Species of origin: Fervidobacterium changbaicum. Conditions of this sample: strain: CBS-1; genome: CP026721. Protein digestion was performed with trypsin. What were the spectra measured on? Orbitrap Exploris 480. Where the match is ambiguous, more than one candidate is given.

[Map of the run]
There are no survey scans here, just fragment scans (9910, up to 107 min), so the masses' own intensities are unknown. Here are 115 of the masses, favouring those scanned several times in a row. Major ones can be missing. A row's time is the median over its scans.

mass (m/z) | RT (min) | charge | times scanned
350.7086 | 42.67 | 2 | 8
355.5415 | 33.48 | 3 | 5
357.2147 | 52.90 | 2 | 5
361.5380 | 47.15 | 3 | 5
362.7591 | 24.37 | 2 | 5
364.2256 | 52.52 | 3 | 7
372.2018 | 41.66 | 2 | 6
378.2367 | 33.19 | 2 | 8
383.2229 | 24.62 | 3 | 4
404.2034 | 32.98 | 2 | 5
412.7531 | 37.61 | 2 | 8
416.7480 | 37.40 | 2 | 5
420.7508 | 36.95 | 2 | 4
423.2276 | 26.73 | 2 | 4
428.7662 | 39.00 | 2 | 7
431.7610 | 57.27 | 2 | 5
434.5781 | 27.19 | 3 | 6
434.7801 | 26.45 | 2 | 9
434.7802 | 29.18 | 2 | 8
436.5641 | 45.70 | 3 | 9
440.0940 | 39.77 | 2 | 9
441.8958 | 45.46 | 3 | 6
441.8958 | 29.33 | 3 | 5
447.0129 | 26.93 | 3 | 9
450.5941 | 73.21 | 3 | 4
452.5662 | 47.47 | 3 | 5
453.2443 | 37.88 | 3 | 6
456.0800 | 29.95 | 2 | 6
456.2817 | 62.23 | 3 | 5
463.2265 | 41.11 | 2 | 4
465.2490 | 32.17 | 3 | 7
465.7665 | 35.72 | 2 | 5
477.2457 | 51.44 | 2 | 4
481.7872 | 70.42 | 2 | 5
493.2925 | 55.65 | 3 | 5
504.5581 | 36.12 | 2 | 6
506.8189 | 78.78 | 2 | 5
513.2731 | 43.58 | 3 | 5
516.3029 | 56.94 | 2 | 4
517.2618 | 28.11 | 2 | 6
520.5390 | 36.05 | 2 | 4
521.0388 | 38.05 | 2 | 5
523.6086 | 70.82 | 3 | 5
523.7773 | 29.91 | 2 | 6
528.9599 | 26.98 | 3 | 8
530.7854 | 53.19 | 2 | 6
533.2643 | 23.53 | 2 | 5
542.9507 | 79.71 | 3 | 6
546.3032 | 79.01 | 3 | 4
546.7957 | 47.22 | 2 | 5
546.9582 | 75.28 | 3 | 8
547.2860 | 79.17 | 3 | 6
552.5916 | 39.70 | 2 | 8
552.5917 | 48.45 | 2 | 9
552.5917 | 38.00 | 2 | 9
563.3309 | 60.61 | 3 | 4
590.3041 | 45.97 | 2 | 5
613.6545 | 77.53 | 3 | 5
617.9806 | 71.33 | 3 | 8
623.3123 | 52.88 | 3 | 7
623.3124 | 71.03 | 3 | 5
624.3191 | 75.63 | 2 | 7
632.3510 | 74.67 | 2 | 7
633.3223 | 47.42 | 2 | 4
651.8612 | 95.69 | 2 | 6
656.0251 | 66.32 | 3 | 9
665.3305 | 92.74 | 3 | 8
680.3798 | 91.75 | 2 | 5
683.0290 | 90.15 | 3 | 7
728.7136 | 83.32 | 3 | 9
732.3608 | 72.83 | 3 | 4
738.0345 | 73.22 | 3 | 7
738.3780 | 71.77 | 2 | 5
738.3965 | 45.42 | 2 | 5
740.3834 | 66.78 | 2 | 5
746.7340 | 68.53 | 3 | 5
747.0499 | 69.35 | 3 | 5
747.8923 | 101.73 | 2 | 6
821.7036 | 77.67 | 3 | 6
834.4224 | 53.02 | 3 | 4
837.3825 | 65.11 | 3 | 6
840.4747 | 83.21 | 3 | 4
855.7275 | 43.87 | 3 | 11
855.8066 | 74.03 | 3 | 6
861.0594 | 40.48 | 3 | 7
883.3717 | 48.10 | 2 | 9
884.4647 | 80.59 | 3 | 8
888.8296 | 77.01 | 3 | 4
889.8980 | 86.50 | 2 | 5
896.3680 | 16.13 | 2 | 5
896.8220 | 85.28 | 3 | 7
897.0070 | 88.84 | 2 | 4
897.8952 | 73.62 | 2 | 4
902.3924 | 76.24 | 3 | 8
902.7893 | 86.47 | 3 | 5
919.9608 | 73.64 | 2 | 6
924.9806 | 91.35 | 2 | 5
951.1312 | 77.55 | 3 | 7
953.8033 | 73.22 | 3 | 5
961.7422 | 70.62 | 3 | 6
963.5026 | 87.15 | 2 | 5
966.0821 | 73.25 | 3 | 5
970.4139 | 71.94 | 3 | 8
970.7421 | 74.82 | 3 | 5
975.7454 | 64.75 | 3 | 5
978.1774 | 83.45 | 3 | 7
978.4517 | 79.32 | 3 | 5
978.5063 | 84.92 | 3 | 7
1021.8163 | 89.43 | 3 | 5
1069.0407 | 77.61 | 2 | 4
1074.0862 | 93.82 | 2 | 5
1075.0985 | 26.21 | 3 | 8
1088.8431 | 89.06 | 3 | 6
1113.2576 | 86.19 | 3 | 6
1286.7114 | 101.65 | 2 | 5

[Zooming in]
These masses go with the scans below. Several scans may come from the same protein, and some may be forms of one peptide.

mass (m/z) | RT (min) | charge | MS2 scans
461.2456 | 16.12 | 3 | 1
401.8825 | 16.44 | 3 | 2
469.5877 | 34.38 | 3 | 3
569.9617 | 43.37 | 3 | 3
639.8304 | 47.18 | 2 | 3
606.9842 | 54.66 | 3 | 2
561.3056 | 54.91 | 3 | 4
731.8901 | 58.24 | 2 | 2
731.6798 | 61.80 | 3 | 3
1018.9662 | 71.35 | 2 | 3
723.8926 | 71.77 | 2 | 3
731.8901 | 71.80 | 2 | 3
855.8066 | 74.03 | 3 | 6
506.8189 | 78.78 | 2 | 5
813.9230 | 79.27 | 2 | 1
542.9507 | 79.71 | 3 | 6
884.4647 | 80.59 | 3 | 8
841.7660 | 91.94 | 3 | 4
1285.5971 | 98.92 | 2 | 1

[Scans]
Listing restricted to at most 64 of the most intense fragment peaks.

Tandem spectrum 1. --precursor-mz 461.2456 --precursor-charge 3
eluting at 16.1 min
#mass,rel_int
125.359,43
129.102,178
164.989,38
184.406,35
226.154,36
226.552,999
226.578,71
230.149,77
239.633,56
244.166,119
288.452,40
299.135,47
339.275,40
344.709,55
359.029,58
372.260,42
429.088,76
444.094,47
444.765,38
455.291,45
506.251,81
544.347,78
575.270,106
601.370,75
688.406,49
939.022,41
Assigned peaks: 129.10 -> y1-H2O, 226.15 -> y2-H2O, 244.17 -> y2, 344.71 -> y7(2+), 372.26 -> y3, 455.29 -> y4-H2O, 506.25 -> b3, 544.35 -> y5, 575.27 -> b4-H2O, 601.37 -> y6, 688.41 -> y7
Proposed peptide: RWYSTSGATKPK
Confidence: 99%
Protein: Ig-like domain (Group 3) (CBS1_04245, A0ABX5QRR5)

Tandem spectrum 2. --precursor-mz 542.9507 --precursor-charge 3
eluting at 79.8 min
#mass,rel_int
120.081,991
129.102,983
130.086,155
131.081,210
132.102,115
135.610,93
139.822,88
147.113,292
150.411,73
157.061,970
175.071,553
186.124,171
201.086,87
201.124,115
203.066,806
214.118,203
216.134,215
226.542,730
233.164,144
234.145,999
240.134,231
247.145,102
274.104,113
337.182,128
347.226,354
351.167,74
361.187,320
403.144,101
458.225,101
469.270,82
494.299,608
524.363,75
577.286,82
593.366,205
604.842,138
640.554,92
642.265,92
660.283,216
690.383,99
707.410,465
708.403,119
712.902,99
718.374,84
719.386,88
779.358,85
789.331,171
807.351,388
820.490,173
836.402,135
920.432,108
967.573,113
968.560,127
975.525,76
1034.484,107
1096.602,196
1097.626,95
Assigned peaks: 120.08 -> Imm-F, 129.10 -> y1-H2O, 130.09 -> y1-NH3, 147.11 -> y1, 175.07 -> a2, 186.12 -> int NV-CO, 201.09 -> int AE, 201.12 -> int IS, 203.07 -> b2, 214.12 -> int NV, 216.13 -> y2-H2O, 234.15 -> y2, 247.15 -> int VF, 274.10 -> b3, 347.23 -> y3, 361.19 -> int NVF, 403.14 -> b4, 458.23 -> int AEKE, 494.30 -> y4, 593.37 -> y5, 642.27 -> b6-H2O, 660.28 -> b6, 690.38 -> y6-NH3, 707.41 -> y6, 712.90 -> y12(2+), 779.36 -> a7, 789.33 -> b7-H2O, 807.35 -> b7, 820.49 -> y7, 920.43 -> b8, 967.57 -> y8, 1034.48 -> b9, 1096.60 -> y9
Proposed peptide: SDAEKEFLNVFISK
Confidence: 99%
Protein: Ig-like domain (Group 3) (CBS1_04245, A0ABX5QRR5)

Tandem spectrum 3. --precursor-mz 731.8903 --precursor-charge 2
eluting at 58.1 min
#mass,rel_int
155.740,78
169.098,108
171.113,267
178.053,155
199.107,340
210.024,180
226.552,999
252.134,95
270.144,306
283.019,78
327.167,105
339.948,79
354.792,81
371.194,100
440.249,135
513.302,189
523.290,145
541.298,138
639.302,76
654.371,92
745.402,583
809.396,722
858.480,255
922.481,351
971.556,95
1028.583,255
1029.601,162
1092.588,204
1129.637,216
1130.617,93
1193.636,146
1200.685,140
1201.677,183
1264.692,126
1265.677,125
Assigned peaks: 169.10 -> int PA, 171.11 -> a2, 199.11 -> b2, 252.13 -> b3-H2O, 270.14 -> b3, 327.17 -> int PATG, 371.19 -> b4, 440.25 -> int PATGI, 513.30 -> a6, 523.29 -> b6-H2O, 541.30 -> b6, 745.40 -> y6-CH4SO, 809.40 -> y6, 858.48 -> y7-CH4SO, 922.48 -> y7, 1028.58 -> y9-CH4SO, 1092.59 -> y9, 1129.64 -> y10-CH4SO, 1193.64 -> y10
Proposed peptide: TPATGIIPYM(ox)VQR
Confidence: 90%
Protein: Ig-like domain (Group 3) (CBS1_04245, A0ABX5QRR5)

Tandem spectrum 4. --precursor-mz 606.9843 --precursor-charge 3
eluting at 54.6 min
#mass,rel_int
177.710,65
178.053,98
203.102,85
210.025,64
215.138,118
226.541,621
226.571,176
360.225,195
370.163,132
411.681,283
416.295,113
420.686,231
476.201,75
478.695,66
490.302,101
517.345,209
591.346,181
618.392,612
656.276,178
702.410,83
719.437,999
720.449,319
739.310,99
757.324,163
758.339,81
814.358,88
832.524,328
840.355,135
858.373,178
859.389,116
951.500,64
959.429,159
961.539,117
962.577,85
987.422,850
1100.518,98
Assigned peaks: 203.10 -> int TT, 215.14 -> int IT, 360.23 -> y6(2+), 370.16 -> b6-H2O(2+), 416.30 -> y3, 420.69 -> b7-H2O(2+), 517.35 -> y4, 618.39 -> y5, 656.28 -> b5, 702.41 -> y6-NH3, 719.44 -> y6, 739.31 -> b6-H2O, 757.32 -> b6, 832.52 -> y7, 840.36 -> b7-H2O, 858.37 -> b7, 959.43 -> a8, 987.42 -> b8, 1100.52 -> b9
Proposed peptide: C(cam)LRDQ(-nh3)TTEITTTLRK
Confidence: 70%
Protein: Ig-like domain (Group 3) (CBS1_04245, A0ABX5QRR5), if the peptide is right

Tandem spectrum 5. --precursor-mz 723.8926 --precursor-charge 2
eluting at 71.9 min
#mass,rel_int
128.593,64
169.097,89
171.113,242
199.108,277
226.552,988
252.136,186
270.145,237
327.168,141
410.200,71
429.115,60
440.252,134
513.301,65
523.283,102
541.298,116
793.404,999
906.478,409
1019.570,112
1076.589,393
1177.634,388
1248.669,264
Relative to scan 3, the neutral mass is about 16.00 Da lighter. Shared peaks include scan 3's b2, b3 and b6. Moved by the same mass: scan 3's y6 to 793.40, y7 to 906.48, y9 to 1076.59, y10 to 1177.63.
Assigned peaks: 169.10 -> int PA, 171.11 -> a2, 199.11 -> b2, 252.14 -> b3-H2O, 270.15 -> b3, 327.17 -> int PATG, 410.20 -> b5-H2O, 440.25 -> int PATGI, 513.30 -> a6, 523.28 -> b6-H2O, 541.30 -> b6, 793.40 -> y6, 906.48 -> y7, 1019.57 -> y8, 1076.59 -> y9, 1177.63 -> y10, 1248.67 -> y11
Proposed peptide: TPATGIIPYMVQR
Confidence: 99%
Protein: Ig-like domain (Group 3) (CBS1_04245, A0ABX5QRR5)

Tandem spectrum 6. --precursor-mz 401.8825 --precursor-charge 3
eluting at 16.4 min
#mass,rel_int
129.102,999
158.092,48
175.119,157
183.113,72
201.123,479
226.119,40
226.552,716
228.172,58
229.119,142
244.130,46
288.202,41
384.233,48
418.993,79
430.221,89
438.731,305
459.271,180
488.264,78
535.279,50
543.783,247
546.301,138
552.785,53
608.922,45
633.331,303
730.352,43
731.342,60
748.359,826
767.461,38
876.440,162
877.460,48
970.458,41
Assigned peaks: 158.09 -> y1-NH3, 175.12 -> y1, 201.12 -> a2, 228.17 -> int VK, 229.12 -> b2, 244.13 -> int KD, 288.20 -> y2, 384.23 -> y3-H2O, 430.22 -> y8-NH3(2+), 438.73 -> y8(2+), 459.27 -> y4, 488.26 -> y9(2+), 543.78 -> y10-H2O(2+), 546.30 -> y5, 552.79 -> y10(2+), 633.33 -> y6, 730.35 -> y7-H2O, 731.34 -> y7-NH3, 748.36 -> y7, 876.44 -> y8
Proposed peptide: VEVKDSSGNLR
Confidence: 99%
Protein: Ig-like domain (Group 3) (CBS1_04245, A0ABX5QRR5)

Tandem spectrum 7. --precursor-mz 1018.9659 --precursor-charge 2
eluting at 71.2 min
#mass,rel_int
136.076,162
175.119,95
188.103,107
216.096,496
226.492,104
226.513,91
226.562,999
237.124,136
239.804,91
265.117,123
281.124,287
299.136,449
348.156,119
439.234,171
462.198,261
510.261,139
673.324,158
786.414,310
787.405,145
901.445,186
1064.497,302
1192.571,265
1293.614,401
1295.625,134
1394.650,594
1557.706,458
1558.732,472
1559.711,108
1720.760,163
Assigned peaks: 136.08 -> Imm-Y, 175.12 -> y1, 188.10 -> a2, 216.10 -> b2, 237.12 -> int TY-CO, 265.12 -> int TY, 299.14 -> b3-H2O, 439.23 -> y3, 462.20 -> b4-H2O, 510.26 -> y4, 673.32 -> y5, 786.41 -> y6, 901.45 -> y7, 1064.50 -> y8, 1192.57 -> y9, 1293.61 -> y10, 1394.65 -> y11, 1557.71 -> y12, 1720.76 -> y13
Proposed peptide: NTTYYTTQYDLYAYTR
Confidence: 99%
Protein: Ig-like domain (Group 3) (CBS1_04245, A0ABX5QRR5)

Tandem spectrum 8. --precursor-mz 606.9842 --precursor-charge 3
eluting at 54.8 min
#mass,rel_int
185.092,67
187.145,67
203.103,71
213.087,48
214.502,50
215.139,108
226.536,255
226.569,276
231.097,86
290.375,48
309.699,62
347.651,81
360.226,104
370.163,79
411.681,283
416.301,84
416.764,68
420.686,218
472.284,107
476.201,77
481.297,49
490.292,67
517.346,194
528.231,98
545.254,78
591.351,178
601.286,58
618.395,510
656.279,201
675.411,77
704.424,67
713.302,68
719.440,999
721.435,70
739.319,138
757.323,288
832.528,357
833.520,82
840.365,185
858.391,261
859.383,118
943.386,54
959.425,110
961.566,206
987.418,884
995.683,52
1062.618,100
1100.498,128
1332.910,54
Assigned peaks: 185.09 -> int TT-H2O, 187.15 -> int IT-CO, 203.10 -> int TT, 213.09 -> int TE-H2O, 215.14 -> int IT, 231.10 -> int TE, 309.70 -> y5(2+), 360.23 -> y6(2+), 370.16 -> b6-H2O(2+), 416.30 -> y3, 416.76 -> y7(2+), 420.69 -> b7-H2O(2+), 472.28 -> y8-H2O(2+), 481.30 -> y8(2+), 517.35 -> y4, 528.23 -> b4, 601.29 -> b10(2+), 618.40 -> y5, 656.28 -> b5, 719.44 -> y6, 739.32 -> b6-H2O, 757.32 -> b6, 832.53 -> y7, 840.37 -> b7-H2O, 858.39 -> b7, 959.43 -> a8, 961.57 -> y8, 987.42 -> b8, 1062.62 -> y9, 1100.50 -> b9
Proposed peptide: C(pyrocam)LRDQTTEITTTLRK
Confidence: 70%
Protein: Ig-like domain (Group 3) (CBS1_04245, A0ABX5QRR5), if the peptide is right

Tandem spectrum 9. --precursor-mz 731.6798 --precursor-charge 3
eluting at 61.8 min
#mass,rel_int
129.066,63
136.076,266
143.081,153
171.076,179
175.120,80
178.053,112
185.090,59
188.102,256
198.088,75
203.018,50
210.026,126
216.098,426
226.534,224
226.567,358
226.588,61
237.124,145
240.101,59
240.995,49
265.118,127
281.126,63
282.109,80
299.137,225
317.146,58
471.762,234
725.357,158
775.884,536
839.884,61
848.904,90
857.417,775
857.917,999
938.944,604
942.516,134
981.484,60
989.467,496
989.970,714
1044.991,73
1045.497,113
Compared with scan 7, the neutral mass is about 156.10 Da heavier. Shared peaks include scan 7's b2 and y1. Moved by the same mass: that scan's y6 to 942.52 (y7 here).
Assigned peaks: 136.08 -> Imm-Y, 175.12 -> y1, 188.10 -> a2, 198.09 -> b2-H2O, 216.10 -> b2, 237.12 -> int TY-CO, 265.12 -> int TY, 299.14 -> b3-H2O, 317.15 -> b3, 471.76 -> y7(2+), 725.36 -> y11(2+), 775.88 -> y12(2+), 848.90 -> y13-NH3(2+), 857.42 -> y13(2+), 857.92 -> y13(2+) isotope, 938.94 -> y14(2+), 942.52 -> y7, 989.47 -> y15(2+), 989.97 -> y15(2+) isotope
Proposed peptide: NTTYYTTQYDLYAYTRR
Confidence: 90%
Protein: Ig-like domain (Group 3) (CBS1_04245, A0ABX5QRR5)

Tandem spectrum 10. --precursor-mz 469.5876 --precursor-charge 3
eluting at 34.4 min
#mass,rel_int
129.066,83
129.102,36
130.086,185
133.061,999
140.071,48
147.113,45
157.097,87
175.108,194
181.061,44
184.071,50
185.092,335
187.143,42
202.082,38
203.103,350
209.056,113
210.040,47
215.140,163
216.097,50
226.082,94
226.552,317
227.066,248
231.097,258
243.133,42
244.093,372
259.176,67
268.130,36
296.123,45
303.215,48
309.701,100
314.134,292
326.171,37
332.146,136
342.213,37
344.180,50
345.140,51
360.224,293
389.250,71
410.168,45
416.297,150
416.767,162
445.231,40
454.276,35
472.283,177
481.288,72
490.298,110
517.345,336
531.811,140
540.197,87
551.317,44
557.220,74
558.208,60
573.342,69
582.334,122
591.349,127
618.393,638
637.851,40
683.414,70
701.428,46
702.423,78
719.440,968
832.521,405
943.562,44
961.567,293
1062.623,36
Assigned peaks: 129.10 -> y1-H2O, 130.09 -> y1-NH3, 147.11 -> y1, 175.11 -> int TT-CO, 185.09 -> int TT-H2O, 187.14 -> int IT-CO, 203.10 -> int TT, 215.14 -> int IT, 216.10 -> a2, 226.08 -> b2-H2O, 227.07 -> b2-NH3, 231.10 -> int TE, 243.13 -> int EI, 244.09 -> b2, 259.18 -> y4(2+), 303.22 -> y2, 309.70 -> y5(2+), 314.13 -> int TTE-H2O, 326.17 -> int TEI-H2O, 332.15 -> int TTE, 344.18 -> int TEI, 345.14 -> b3, 360.22 -> y6(2+), 416.30 -> y3, 416.77 -> y7(2+), 445.23 -> int TTEI, 472.28 -> y8-H2O(2+), 481.29 -> y8(2+), 517.35 -> y4, 531.81 -> y9(2+), 557.22 -> b5-H2O, 558.21 -> b5-NH3, 582.33 -> y10(2+), 618.39 -> y5, 637.85 -> y11-NH3(2+), 701.43 -> y6-H2O, 719.44 -> y6, 832.52 -> y7, 943.56 -> y8-H2O, 961.57 -> y8, 1062.62 -> y9
Proposed peptide: DQTTEITTTLRK
Confidence: 99%
Protein: Ig-like domain (Group 3) (CBS1_04245, A0ABX5QRR5)

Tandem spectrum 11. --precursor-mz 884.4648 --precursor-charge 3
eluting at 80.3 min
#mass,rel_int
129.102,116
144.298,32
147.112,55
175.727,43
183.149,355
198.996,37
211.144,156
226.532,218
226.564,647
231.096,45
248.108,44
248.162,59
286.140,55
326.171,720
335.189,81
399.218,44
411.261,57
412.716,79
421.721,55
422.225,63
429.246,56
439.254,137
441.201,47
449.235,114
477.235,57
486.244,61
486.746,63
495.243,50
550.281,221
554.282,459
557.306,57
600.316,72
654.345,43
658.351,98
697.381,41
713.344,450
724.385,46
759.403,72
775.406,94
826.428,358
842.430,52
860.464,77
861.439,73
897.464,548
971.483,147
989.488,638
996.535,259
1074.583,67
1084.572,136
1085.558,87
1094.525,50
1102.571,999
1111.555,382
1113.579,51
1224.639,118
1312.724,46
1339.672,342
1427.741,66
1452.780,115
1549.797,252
Assigned peaks: 129.10 -> y1-H2O, 147.11 -> y1, 183.15 -> int IP-CO, 211.14 -> int IP, 231.10 -> int TE, 248.16 -> y2, 286.14 -> int DVA, 326.17 -> int PID, 335.19 -> y3, 421.72 -> b9-H2O(2+), 429.25 -> b5, 439.25 -> int IPID, 449.24 -> y4, 486.24 -> b10-H2O(2+), 486.75 -> b10-H2O(2+) isotope, 495.24 -> b10(2+), 550.28 -> y5, 554.28 -> int PIDID, 557.31 -> b6, 600.32 -> b12(2+), 658.35 -> b7, 713.34 -> y6, 759.40 -> b8, 775.41 -> y14(2+), 826.43 -> y7, 842.43 -> b9-H2O, 897.46 -> y8, 971.48 -> b10-H2O, 989.49 -> b10, 996.54 -> y9, 1074.58 -> a11, 1084.57 -> b11-H2O, 1085.56 -> b11-NH3, 1094.53 -> y10-NH3, 1102.57 -> b11, 1111.56 -> y10, 1224.64 -> y11, 1312.72 -> b13, 1339.67 -> y12, 1427.74 -> b14, 1549.80 -> y14
Proposed peptide: KASAAQTTTEIPIDIDVALYTNSTK
Confidence: 99%
Protein: Ig-like domain (Group 3) (CBS1_04245, A0ABX5QRR5)

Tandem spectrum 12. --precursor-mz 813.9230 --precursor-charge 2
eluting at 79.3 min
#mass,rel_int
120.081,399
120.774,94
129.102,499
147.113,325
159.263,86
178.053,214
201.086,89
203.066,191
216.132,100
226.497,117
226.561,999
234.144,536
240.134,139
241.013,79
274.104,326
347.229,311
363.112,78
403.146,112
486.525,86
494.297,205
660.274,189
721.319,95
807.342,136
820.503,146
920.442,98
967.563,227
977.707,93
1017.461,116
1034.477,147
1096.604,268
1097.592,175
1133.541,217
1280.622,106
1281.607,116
The same neutral mass as scan 2, in a different charge state. Shared peaks include scan 2's b9, y1, y2, y3, y4, y7, y8 and y9.
Assigned peaks: 120.08 -> Imm-F, 129.10 -> y1-H2O, 147.11 -> y1, 201.09 -> int AE, 203.07 -> b2, 216.13 -> y2-H2O, 234.14 -> y2, 274.10 -> b3, 347.23 -> y3, 403.15 -> b4, 494.30 -> y4, 660.27 -> b6, 807.34 -> b7, 820.50 -> y7, 920.44 -> b8, 967.56 -> y8, 1017.46 -> b9-NH3, 1034.48 -> b9, 1096.60 -> y9, 1133.54 -> b10, 1280.62 -> b11
Proposed peptide: SDAEKEFLNVFISK
Confidence: 99%
Protein: Ig-like domain (Group 3) (CBS1_04245, A0ABX5QRR5)

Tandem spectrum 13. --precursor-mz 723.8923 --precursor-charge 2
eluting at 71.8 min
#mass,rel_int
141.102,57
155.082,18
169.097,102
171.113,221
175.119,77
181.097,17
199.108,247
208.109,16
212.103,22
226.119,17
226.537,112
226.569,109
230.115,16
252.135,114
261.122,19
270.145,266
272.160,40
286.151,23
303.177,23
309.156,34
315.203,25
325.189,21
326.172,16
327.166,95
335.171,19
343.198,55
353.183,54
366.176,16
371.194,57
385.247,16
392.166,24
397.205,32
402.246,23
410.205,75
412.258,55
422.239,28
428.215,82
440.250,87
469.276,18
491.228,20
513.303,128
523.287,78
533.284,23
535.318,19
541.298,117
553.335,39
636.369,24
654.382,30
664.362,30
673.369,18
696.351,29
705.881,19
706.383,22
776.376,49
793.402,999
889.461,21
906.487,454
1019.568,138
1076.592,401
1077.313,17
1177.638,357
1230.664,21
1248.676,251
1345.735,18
The same precursor as scan 5 and at about the same time. Shared peaks include scan 5's b3, b6, y6, y7, y8, y9, y10 and y11.
Assigned peaks: 141.10 -> int PA-CO, 169.10 -> int PA, 171.11 -> a2, 175.12 -> y1, 181.10 -> b2-H2O, 199.11 -> b2, 212.10 -> int ATG-H2O, 230.12 -> int ATG, 252.14 -> b3-H2O, 261.12 -> int PY, 270.15 -> b3, 272.16 -> int TGI, 286.15 -> y2-NH3, 303.18 -> y2, 327.17 -> int PATG, 343.20 -> a4, 353.18 -> b4-H2O, 371.19 -> b4, 385.25 -> int TGII, 392.17 -> int PYM, 397.21 -> y6(2+), 402.25 -> y3, 410.21 -> b5-H2O, 428.22 -> b5, 440.25 -> int PATGI, 513.30 -> a6, 523.29 -> b6-H2O, 533.28 -> y4, 541.30 -> b6, 553.34 -> int PATGII, 636.37 -> b7-H2O, 654.38 -> b7, 664.36 -> y12-H2O(2+), 673.37 -> y12(2+), 696.35 -> y5, 776.38 -> y6-NH3, 793.40 -> y6, 889.46 -> y7-NH3, 906.49 -> y7, 1019.57 -> y8, 1076.59 -> y9, 1177.64 -> y10, 1230.66 -> y11-H2O, 1248.68 -> y11, 1345.74 -> y12
Proposed peptide: TPATGIIPYMVQR
Confidence: 99%
Protein: Ig-like domain (Group 3) (CBS1_04245, A0ABX5QRR5)

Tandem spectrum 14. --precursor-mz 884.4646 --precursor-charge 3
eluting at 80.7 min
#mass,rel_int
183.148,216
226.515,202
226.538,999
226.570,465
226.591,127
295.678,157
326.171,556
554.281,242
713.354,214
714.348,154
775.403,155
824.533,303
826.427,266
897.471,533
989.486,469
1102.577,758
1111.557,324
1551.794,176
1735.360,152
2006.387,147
The same precursor as scan 11 and at about the same time. The peaks in common include that scan's b10, b11, y6, y7, y8, y10 and y14(2+).
Assigned peaks: 326.17 -> int PID, 554.28 -> int PIDID, 713.35 -> y6, 775.40 -> y14(2+), 826.43 -> y7, 897.47 -> y8, 989.49 -> b10, 1102.58 -> b11, 1111.56 -> y10
Proposed peptide: KASAAQTTTEIPIDIDVALYTNSTK
Confidence: 90%
Protein: Ig-like domain (Group 3) (CBS1_04245, A0ABX5QRR5)

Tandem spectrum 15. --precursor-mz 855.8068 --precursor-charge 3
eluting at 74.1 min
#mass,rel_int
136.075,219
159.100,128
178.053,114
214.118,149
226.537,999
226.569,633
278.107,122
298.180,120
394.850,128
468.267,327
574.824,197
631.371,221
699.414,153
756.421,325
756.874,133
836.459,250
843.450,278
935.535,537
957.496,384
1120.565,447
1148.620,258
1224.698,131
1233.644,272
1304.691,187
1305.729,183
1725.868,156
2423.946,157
Assigned peaks: 136.08 -> Imm-Y, 214.12 -> int VN, 468.27 -> b9(2+), 574.82 -> b11(2+), 631.37 -> b12(2+), 699.41 -> y7, 756.42 -> y8, 836.46 -> b8, 843.45 -> y9, 935.54 -> b9, 957.50 -> y10, 1120.57 -> y11, 1148.62 -> b11, 1233.64 -> y12, 1304.69 -> y13
Proposed peptide: IVQHSGTLVVNIALYNSGPVVEGAK
Confidence: 90%
Protein: Ig-like domain (Group 3) (CBS1_04245, A0ABX5QRR5)

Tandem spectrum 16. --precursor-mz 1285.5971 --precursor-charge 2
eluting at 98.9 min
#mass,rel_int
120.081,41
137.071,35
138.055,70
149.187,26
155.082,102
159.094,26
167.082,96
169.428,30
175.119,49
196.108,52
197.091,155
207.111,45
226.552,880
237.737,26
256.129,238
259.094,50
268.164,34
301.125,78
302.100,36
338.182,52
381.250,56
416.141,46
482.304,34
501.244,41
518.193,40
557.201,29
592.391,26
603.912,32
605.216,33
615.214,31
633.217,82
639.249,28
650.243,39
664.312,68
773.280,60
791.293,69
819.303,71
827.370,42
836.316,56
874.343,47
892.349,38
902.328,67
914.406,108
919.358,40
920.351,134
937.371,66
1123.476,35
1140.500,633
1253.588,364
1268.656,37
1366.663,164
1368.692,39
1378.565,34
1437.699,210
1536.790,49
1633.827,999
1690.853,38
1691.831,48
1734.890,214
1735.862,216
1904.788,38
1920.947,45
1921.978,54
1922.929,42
Assigned peaks: 120.08 -> Imm-F, 159.09 -> Imm-W, 175.12 -> y1, 207.11 -> a2, 268.16 -> int PVA, 302.10 -> int DGE, 338.18 -> y2, 381.25 -> int PVAI, 416.14 -> int DGEN, 501.24 -> y3, 518.19 -> b5-H2O, 633.22 -> b6-NH3, 650.24 -> b6, 664.31 -> y4, 819.30 -> b7-NH3, 827.37 -> y5, 836.32 -> b7, 914.41 -> y6, 919.36 -> b8-H2O, 920.35 -> b8-NH3, 937.37 -> b8, 1123.48 -> y8-NH3, 1140.50 -> y8, 1253.59 -> y9, 1366.66 -> y10, 1437.70 -> y11, 1536.79 -> y12, 1633.83 -> y13, 1734.89 -> y14, 1920.95 -> y15
Proposed peptide: SFDGENWTPVAILPESYYYYR
Confidence: 99%
Protein: Ig-like domain (Group 3) (CBS1_04245, A0ABX5QRR5)

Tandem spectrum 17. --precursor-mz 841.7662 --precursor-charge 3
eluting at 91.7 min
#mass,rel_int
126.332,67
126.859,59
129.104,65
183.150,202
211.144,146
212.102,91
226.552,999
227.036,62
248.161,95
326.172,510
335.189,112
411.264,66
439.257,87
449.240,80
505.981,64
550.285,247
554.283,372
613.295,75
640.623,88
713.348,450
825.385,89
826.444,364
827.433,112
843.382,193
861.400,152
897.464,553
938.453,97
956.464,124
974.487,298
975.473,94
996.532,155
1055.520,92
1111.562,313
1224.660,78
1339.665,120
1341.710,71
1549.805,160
Relative to scan 14, the neutral mass is about 128.10 Da lighter. The peaks in common include that scan's y6, y7, y8 and y10. Moved by the same mass: scan 14's b10 to 861.40 (b9 here), b11 to 974.49 (b10 here).
Assigned peaks: 129.10 -> y1-H2O, 183.15 -> int IP-CO, 211.14 -> int IP, 212.10 -> b3-H2O, 248.16 -> y2, 326.17 -> int PID, 335.19 -> y3, 439.26 -> int IPID, 449.24 -> y4, 550.29 -> y5, 554.28 -> int PIDID, 613.30 -> b7-H2O, 713.35 -> y6, 826.44 -> y7, 843.38 -> b9-H2O, 861.40 -> b9, 897.46 -> y8, 956.46 -> b10-H2O, 974.49 -> b10, 996.53 -> y9, 1111.56 -> y10, 1224.66 -> y11, 1339.67 -> y12, 1549.81 -> y14
Proposed peptide: ASAAQTTTEIPIDIDVALYTNSTK
Confidence: 99%
Protein: Ig-like domain (Group 3) (CBS1_04245, A0ABX5QRR5)

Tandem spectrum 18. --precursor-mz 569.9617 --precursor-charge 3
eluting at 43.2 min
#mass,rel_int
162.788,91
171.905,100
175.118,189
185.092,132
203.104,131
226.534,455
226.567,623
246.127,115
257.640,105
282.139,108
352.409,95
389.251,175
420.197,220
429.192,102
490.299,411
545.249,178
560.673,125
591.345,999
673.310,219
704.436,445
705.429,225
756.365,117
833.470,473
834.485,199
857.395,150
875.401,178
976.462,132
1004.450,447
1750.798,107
Assigned peaks: 175.12 -> y1, 185.09 -> int TT-H2O, 203.10 -> int TT, 246.13 -> a2, 389.25 -> y3, 429.19 -> b7-H2O(2+), 490.30 -> y4, 545.25 -> b4, 591.35 -> y5, 673.31 -> b5, 704.44 -> y6, 833.47 -> y7, 857.40 -> b7-H2O, 875.40 -> b7, 1004.45 -> b8
Proposed peptide: C(cam)LRDQTTEITTTLR
Confidence: 99%
Protein: Ig-like domain (Group 3) (CBS1_04245, A0ABX5QRR5)

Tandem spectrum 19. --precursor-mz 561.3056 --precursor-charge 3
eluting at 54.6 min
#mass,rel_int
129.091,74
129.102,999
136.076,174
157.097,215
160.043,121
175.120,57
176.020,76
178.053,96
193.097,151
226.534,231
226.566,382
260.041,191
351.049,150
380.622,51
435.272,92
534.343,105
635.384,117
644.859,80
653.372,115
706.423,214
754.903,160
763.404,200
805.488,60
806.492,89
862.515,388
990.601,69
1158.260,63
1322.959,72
Assigned peaks: 129.10 -> a2, 136.08 -> Imm-Y, 157.10 -> b2, 175.12 -> y1, 435.27 -> y3, 534.34 -> y4, 635.38 -> y5, 644.86 -> y12-NH3(2+), 653.37 -> y12(2+), 706.42 -> y6, 754.90 -> y14-NH3(2+), 763.40 -> y14(2+), 805.49 -> y7, 862.52 -> y8, 990.60 -> y9
Proposed peptide: GVGYSNNKGVATVLFR
Confidence: 99%
Protein: Ig-like domain (Group 3) (CBS1_04245, A0ABX5QRR5)

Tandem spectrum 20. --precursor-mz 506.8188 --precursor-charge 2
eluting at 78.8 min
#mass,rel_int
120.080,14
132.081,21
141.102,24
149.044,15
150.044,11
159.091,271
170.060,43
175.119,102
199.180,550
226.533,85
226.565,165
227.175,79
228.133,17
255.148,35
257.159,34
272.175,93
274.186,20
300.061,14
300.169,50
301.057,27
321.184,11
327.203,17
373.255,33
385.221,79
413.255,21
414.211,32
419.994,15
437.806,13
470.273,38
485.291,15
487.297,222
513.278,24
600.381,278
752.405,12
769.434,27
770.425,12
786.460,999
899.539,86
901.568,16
Assigned peaks: 159.09 -> Imm-W, 175.12 -> y1, 199.18 -> a2, 227.18 -> b2, 228.13 -> int LN, 257.16 -> y2-NH3, 272.18 -> int IW-CO, 274.19 -> y2, 300.17 -> int IW, 327.20 -> int LNV, 373.26 -> y3, 385.22 -> y6-NH3(2+), 413.26 -> b3, 414.21 -> int WLN, 470.27 -> y4-NH3, 487.30 -> y4, 513.28 -> int WLNV, 600.38 -> y5, 769.43 -> y6-NH3, 786.46 -> y6, 899.54 -> y7
Proposed peptide: IIWLNVVR
Confidence: 99%
Protein: Ig-like domain (Group 3) (CBS1_04245, A0ABX5QRR5)

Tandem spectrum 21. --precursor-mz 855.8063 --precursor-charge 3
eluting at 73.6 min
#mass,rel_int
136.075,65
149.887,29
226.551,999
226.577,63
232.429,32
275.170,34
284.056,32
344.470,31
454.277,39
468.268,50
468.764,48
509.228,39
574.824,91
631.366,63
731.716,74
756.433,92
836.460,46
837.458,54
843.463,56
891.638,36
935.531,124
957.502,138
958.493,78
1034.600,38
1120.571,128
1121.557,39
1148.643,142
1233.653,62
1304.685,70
The same precursor as scan 15. Shared peaks include that scan's b11(2+), b12(2+), y8, y9, y10, y11, y12 and y13.
Assigned peaks: 136.08 -> Imm-Y, 275.17 -> y3, 468.27 -> b9(2+), 574.82 -> b11(2+), 631.37 -> b12(2+), 756.43 -> y8, 836.46 -> b8, 843.46 -> y9, 935.53 -> b9, 957.50 -> y10, 1034.60 -> b10, 1120.57 -> y11, 1148.64 -> b11, 1233.65 -> y12, 1304.69 -> y13
Proposed peptide: IVQHSGTLVVNIALYNSGPVVEGAK
Confidence: 90%
Protein: Ig-like domain (Group 3) (CBS1_04245, A0ABX5QRR5)

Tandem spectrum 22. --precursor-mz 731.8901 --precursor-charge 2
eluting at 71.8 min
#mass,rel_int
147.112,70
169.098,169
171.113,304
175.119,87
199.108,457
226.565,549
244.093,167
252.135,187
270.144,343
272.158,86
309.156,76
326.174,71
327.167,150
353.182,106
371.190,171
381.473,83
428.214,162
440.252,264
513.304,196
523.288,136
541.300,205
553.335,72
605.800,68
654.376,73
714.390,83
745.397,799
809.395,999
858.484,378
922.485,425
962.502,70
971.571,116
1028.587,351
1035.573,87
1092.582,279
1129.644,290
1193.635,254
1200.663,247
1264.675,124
The same precursor as scan 3, but 14 min later. Shared peaks include that scan's b2, b3, b4, b6, y6, y7, y9 and y10.
Assigned peaks: 169.10 -> int PA, 171.11 -> a2, 175.12 -> y1, 199.11 -> b2, 252.14 -> b3-H2O, 270.14 -> b3, 272.16 -> int TGI, 327.17 -> int PATG, 353.18 -> b4-H2O, 371.19 -> b4, 428.21 -> b5, 440.25 -> int PATGI, 513.30 -> a6, 523.29 -> b6-H2O, 541.30 -> b6, 553.34 -> int PATGII, 654.38 -> b7, 745.40 -> y6-CH4SO, 809.40 -> y6, 858.48 -> y7-CH4SO, 922.49 -> y7, 971.57 -> y8-CH4SO, 1028.59 -> y9-CH4SO, 1035.57 -> y8, 1092.58 -> y9, 1129.64 -> y10-CH4SO, 1193.64 -> y10, 1264.68 -> y11
Proposed peptide: TPATGIIPYM(ox)VQR
Confidence: 99%
Protein: Ig-like domain (Group 3) (CBS1_04245, A0ABX5QRR5)

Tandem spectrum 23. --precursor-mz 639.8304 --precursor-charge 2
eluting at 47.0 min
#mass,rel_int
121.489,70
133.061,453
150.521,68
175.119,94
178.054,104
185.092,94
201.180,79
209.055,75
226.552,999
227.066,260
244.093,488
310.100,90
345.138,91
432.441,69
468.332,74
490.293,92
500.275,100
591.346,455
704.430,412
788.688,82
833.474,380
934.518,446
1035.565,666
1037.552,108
Relative to scan 10, the neutral mass is about 128.09 Da lighter. Shared peaks include that scan's b2 and b3. Moved by the same mass: that scan's y2 to 175.12 (y1 here), y5 to 490.29 (y4 here), y6 to 591.35 (y5 here), y7 to 704.43 (y6 here), y8 to 833.47 (y7 here).
Assigned peaks: 175.12 -> y1, 227.07 -> b2-NH3, 244.09 -> b2, 345.14 -> b3, 490.29 -> y4, 591.35 -> y5, 704.43 -> y6, 833.47 -> y7, 934.52 -> y8, 1035.57 -> y9
Proposed peptide: DQTTEITTTLR
Confidence: 99%
Protein: Ig-like domain (Group 3) (CBS1_04245, A0ABX5QRR5)

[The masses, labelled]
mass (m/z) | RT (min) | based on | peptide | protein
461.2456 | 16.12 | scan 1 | RWYSTSGATKPK | Ig-like domain (Group 3) (A0ABX5QRR5)
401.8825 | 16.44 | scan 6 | VEVKDSSGNLR | Ig-like domain (Group 3) (A0ABX5QRR5)
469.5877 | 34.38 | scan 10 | DQTTEITTTLRK | Ig-like domain (Group 3) (A0ABX5QRR5)
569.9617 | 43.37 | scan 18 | C(cam)LRDQTTEITTTLR | Ig-like domain (Group 3) (A0ABX5QRR5)
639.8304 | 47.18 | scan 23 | DQTTEITTTLR | Ig-like domain (Group 3) (A0ABX5QRR5)
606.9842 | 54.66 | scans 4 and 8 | C(cam)LRDQ(-nh3)TTEITTTLRK (uncertain) | Ig-like domain (Group 3) (A0ABX5QRR5), if the peptide is right
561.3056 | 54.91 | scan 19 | GVGYSNNKGVATVLFR | Ig-like domain (Group 3) (A0ABX5QRR5)
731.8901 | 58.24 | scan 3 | TPATGIIPYM(ox)VQR | Ig-like domain (Group 3) (A0ABX5QRR5)
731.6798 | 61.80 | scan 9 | NTTYYTTQYDLYAYTRR | Ig-like domain (Group 3) (A0ABX5QRR5)
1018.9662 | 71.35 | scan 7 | NTTYYTTQYDLYAYTR | Ig-like domain (Group 3) (A0ABX5QRR5)
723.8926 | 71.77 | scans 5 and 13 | TPATGIIPYMVQR | Ig-like domain (Group 3) (A0ABX5QRR5)
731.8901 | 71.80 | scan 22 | TPATGIIPYM(ox)VQR | Ig-like domain (Group 3) (A0ABX5QRR5)
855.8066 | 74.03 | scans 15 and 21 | IVQHSGTLVVNIALYNSGPVVEGAK | Ig-like domain (Group 3) (A0ABX5QRR5)
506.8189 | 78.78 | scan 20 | IIWLNVVR | Ig-like domain (Group 3) (A0ABX5QRR5)
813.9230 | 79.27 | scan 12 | SDAEKEFLNVFISK | Ig-like domain (Group 3) (A0ABX5QRR5)
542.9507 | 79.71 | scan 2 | SDAEKEFLNVFISK | Ig-like domain (Group 3) (A0ABX5QRR5)
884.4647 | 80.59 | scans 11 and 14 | KASAAQTTTEIPIDIDVALYTNSTK | Ig-like domain (Group 3) (A0ABX5QRR5)
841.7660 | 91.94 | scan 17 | ASAAQTTTEIPIDIDVALYTNSTK | Ig-like domain (Group 3) (A0ABX5QRR5)
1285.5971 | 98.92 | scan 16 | SFDGENWTPVAILPESYYYYR | Ig-like domain (Group 3) (A0ABX5QRR5)

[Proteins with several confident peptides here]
- Scans 1, 2, 3, 5, 6, 7, 9, 10, 11, 12, 13, 14, 15, 16, 17, 18, 19, 20, 21, 22 and 23: 15 peptides of Ig-like domain (Group 3) (CBS1_04245, A0ABX5QRR5). These scans cover residues 113-178, 191-229, 318-355, 400-411 and 418-438 of its 656 residues. Scans 4 and 8 may belong here too.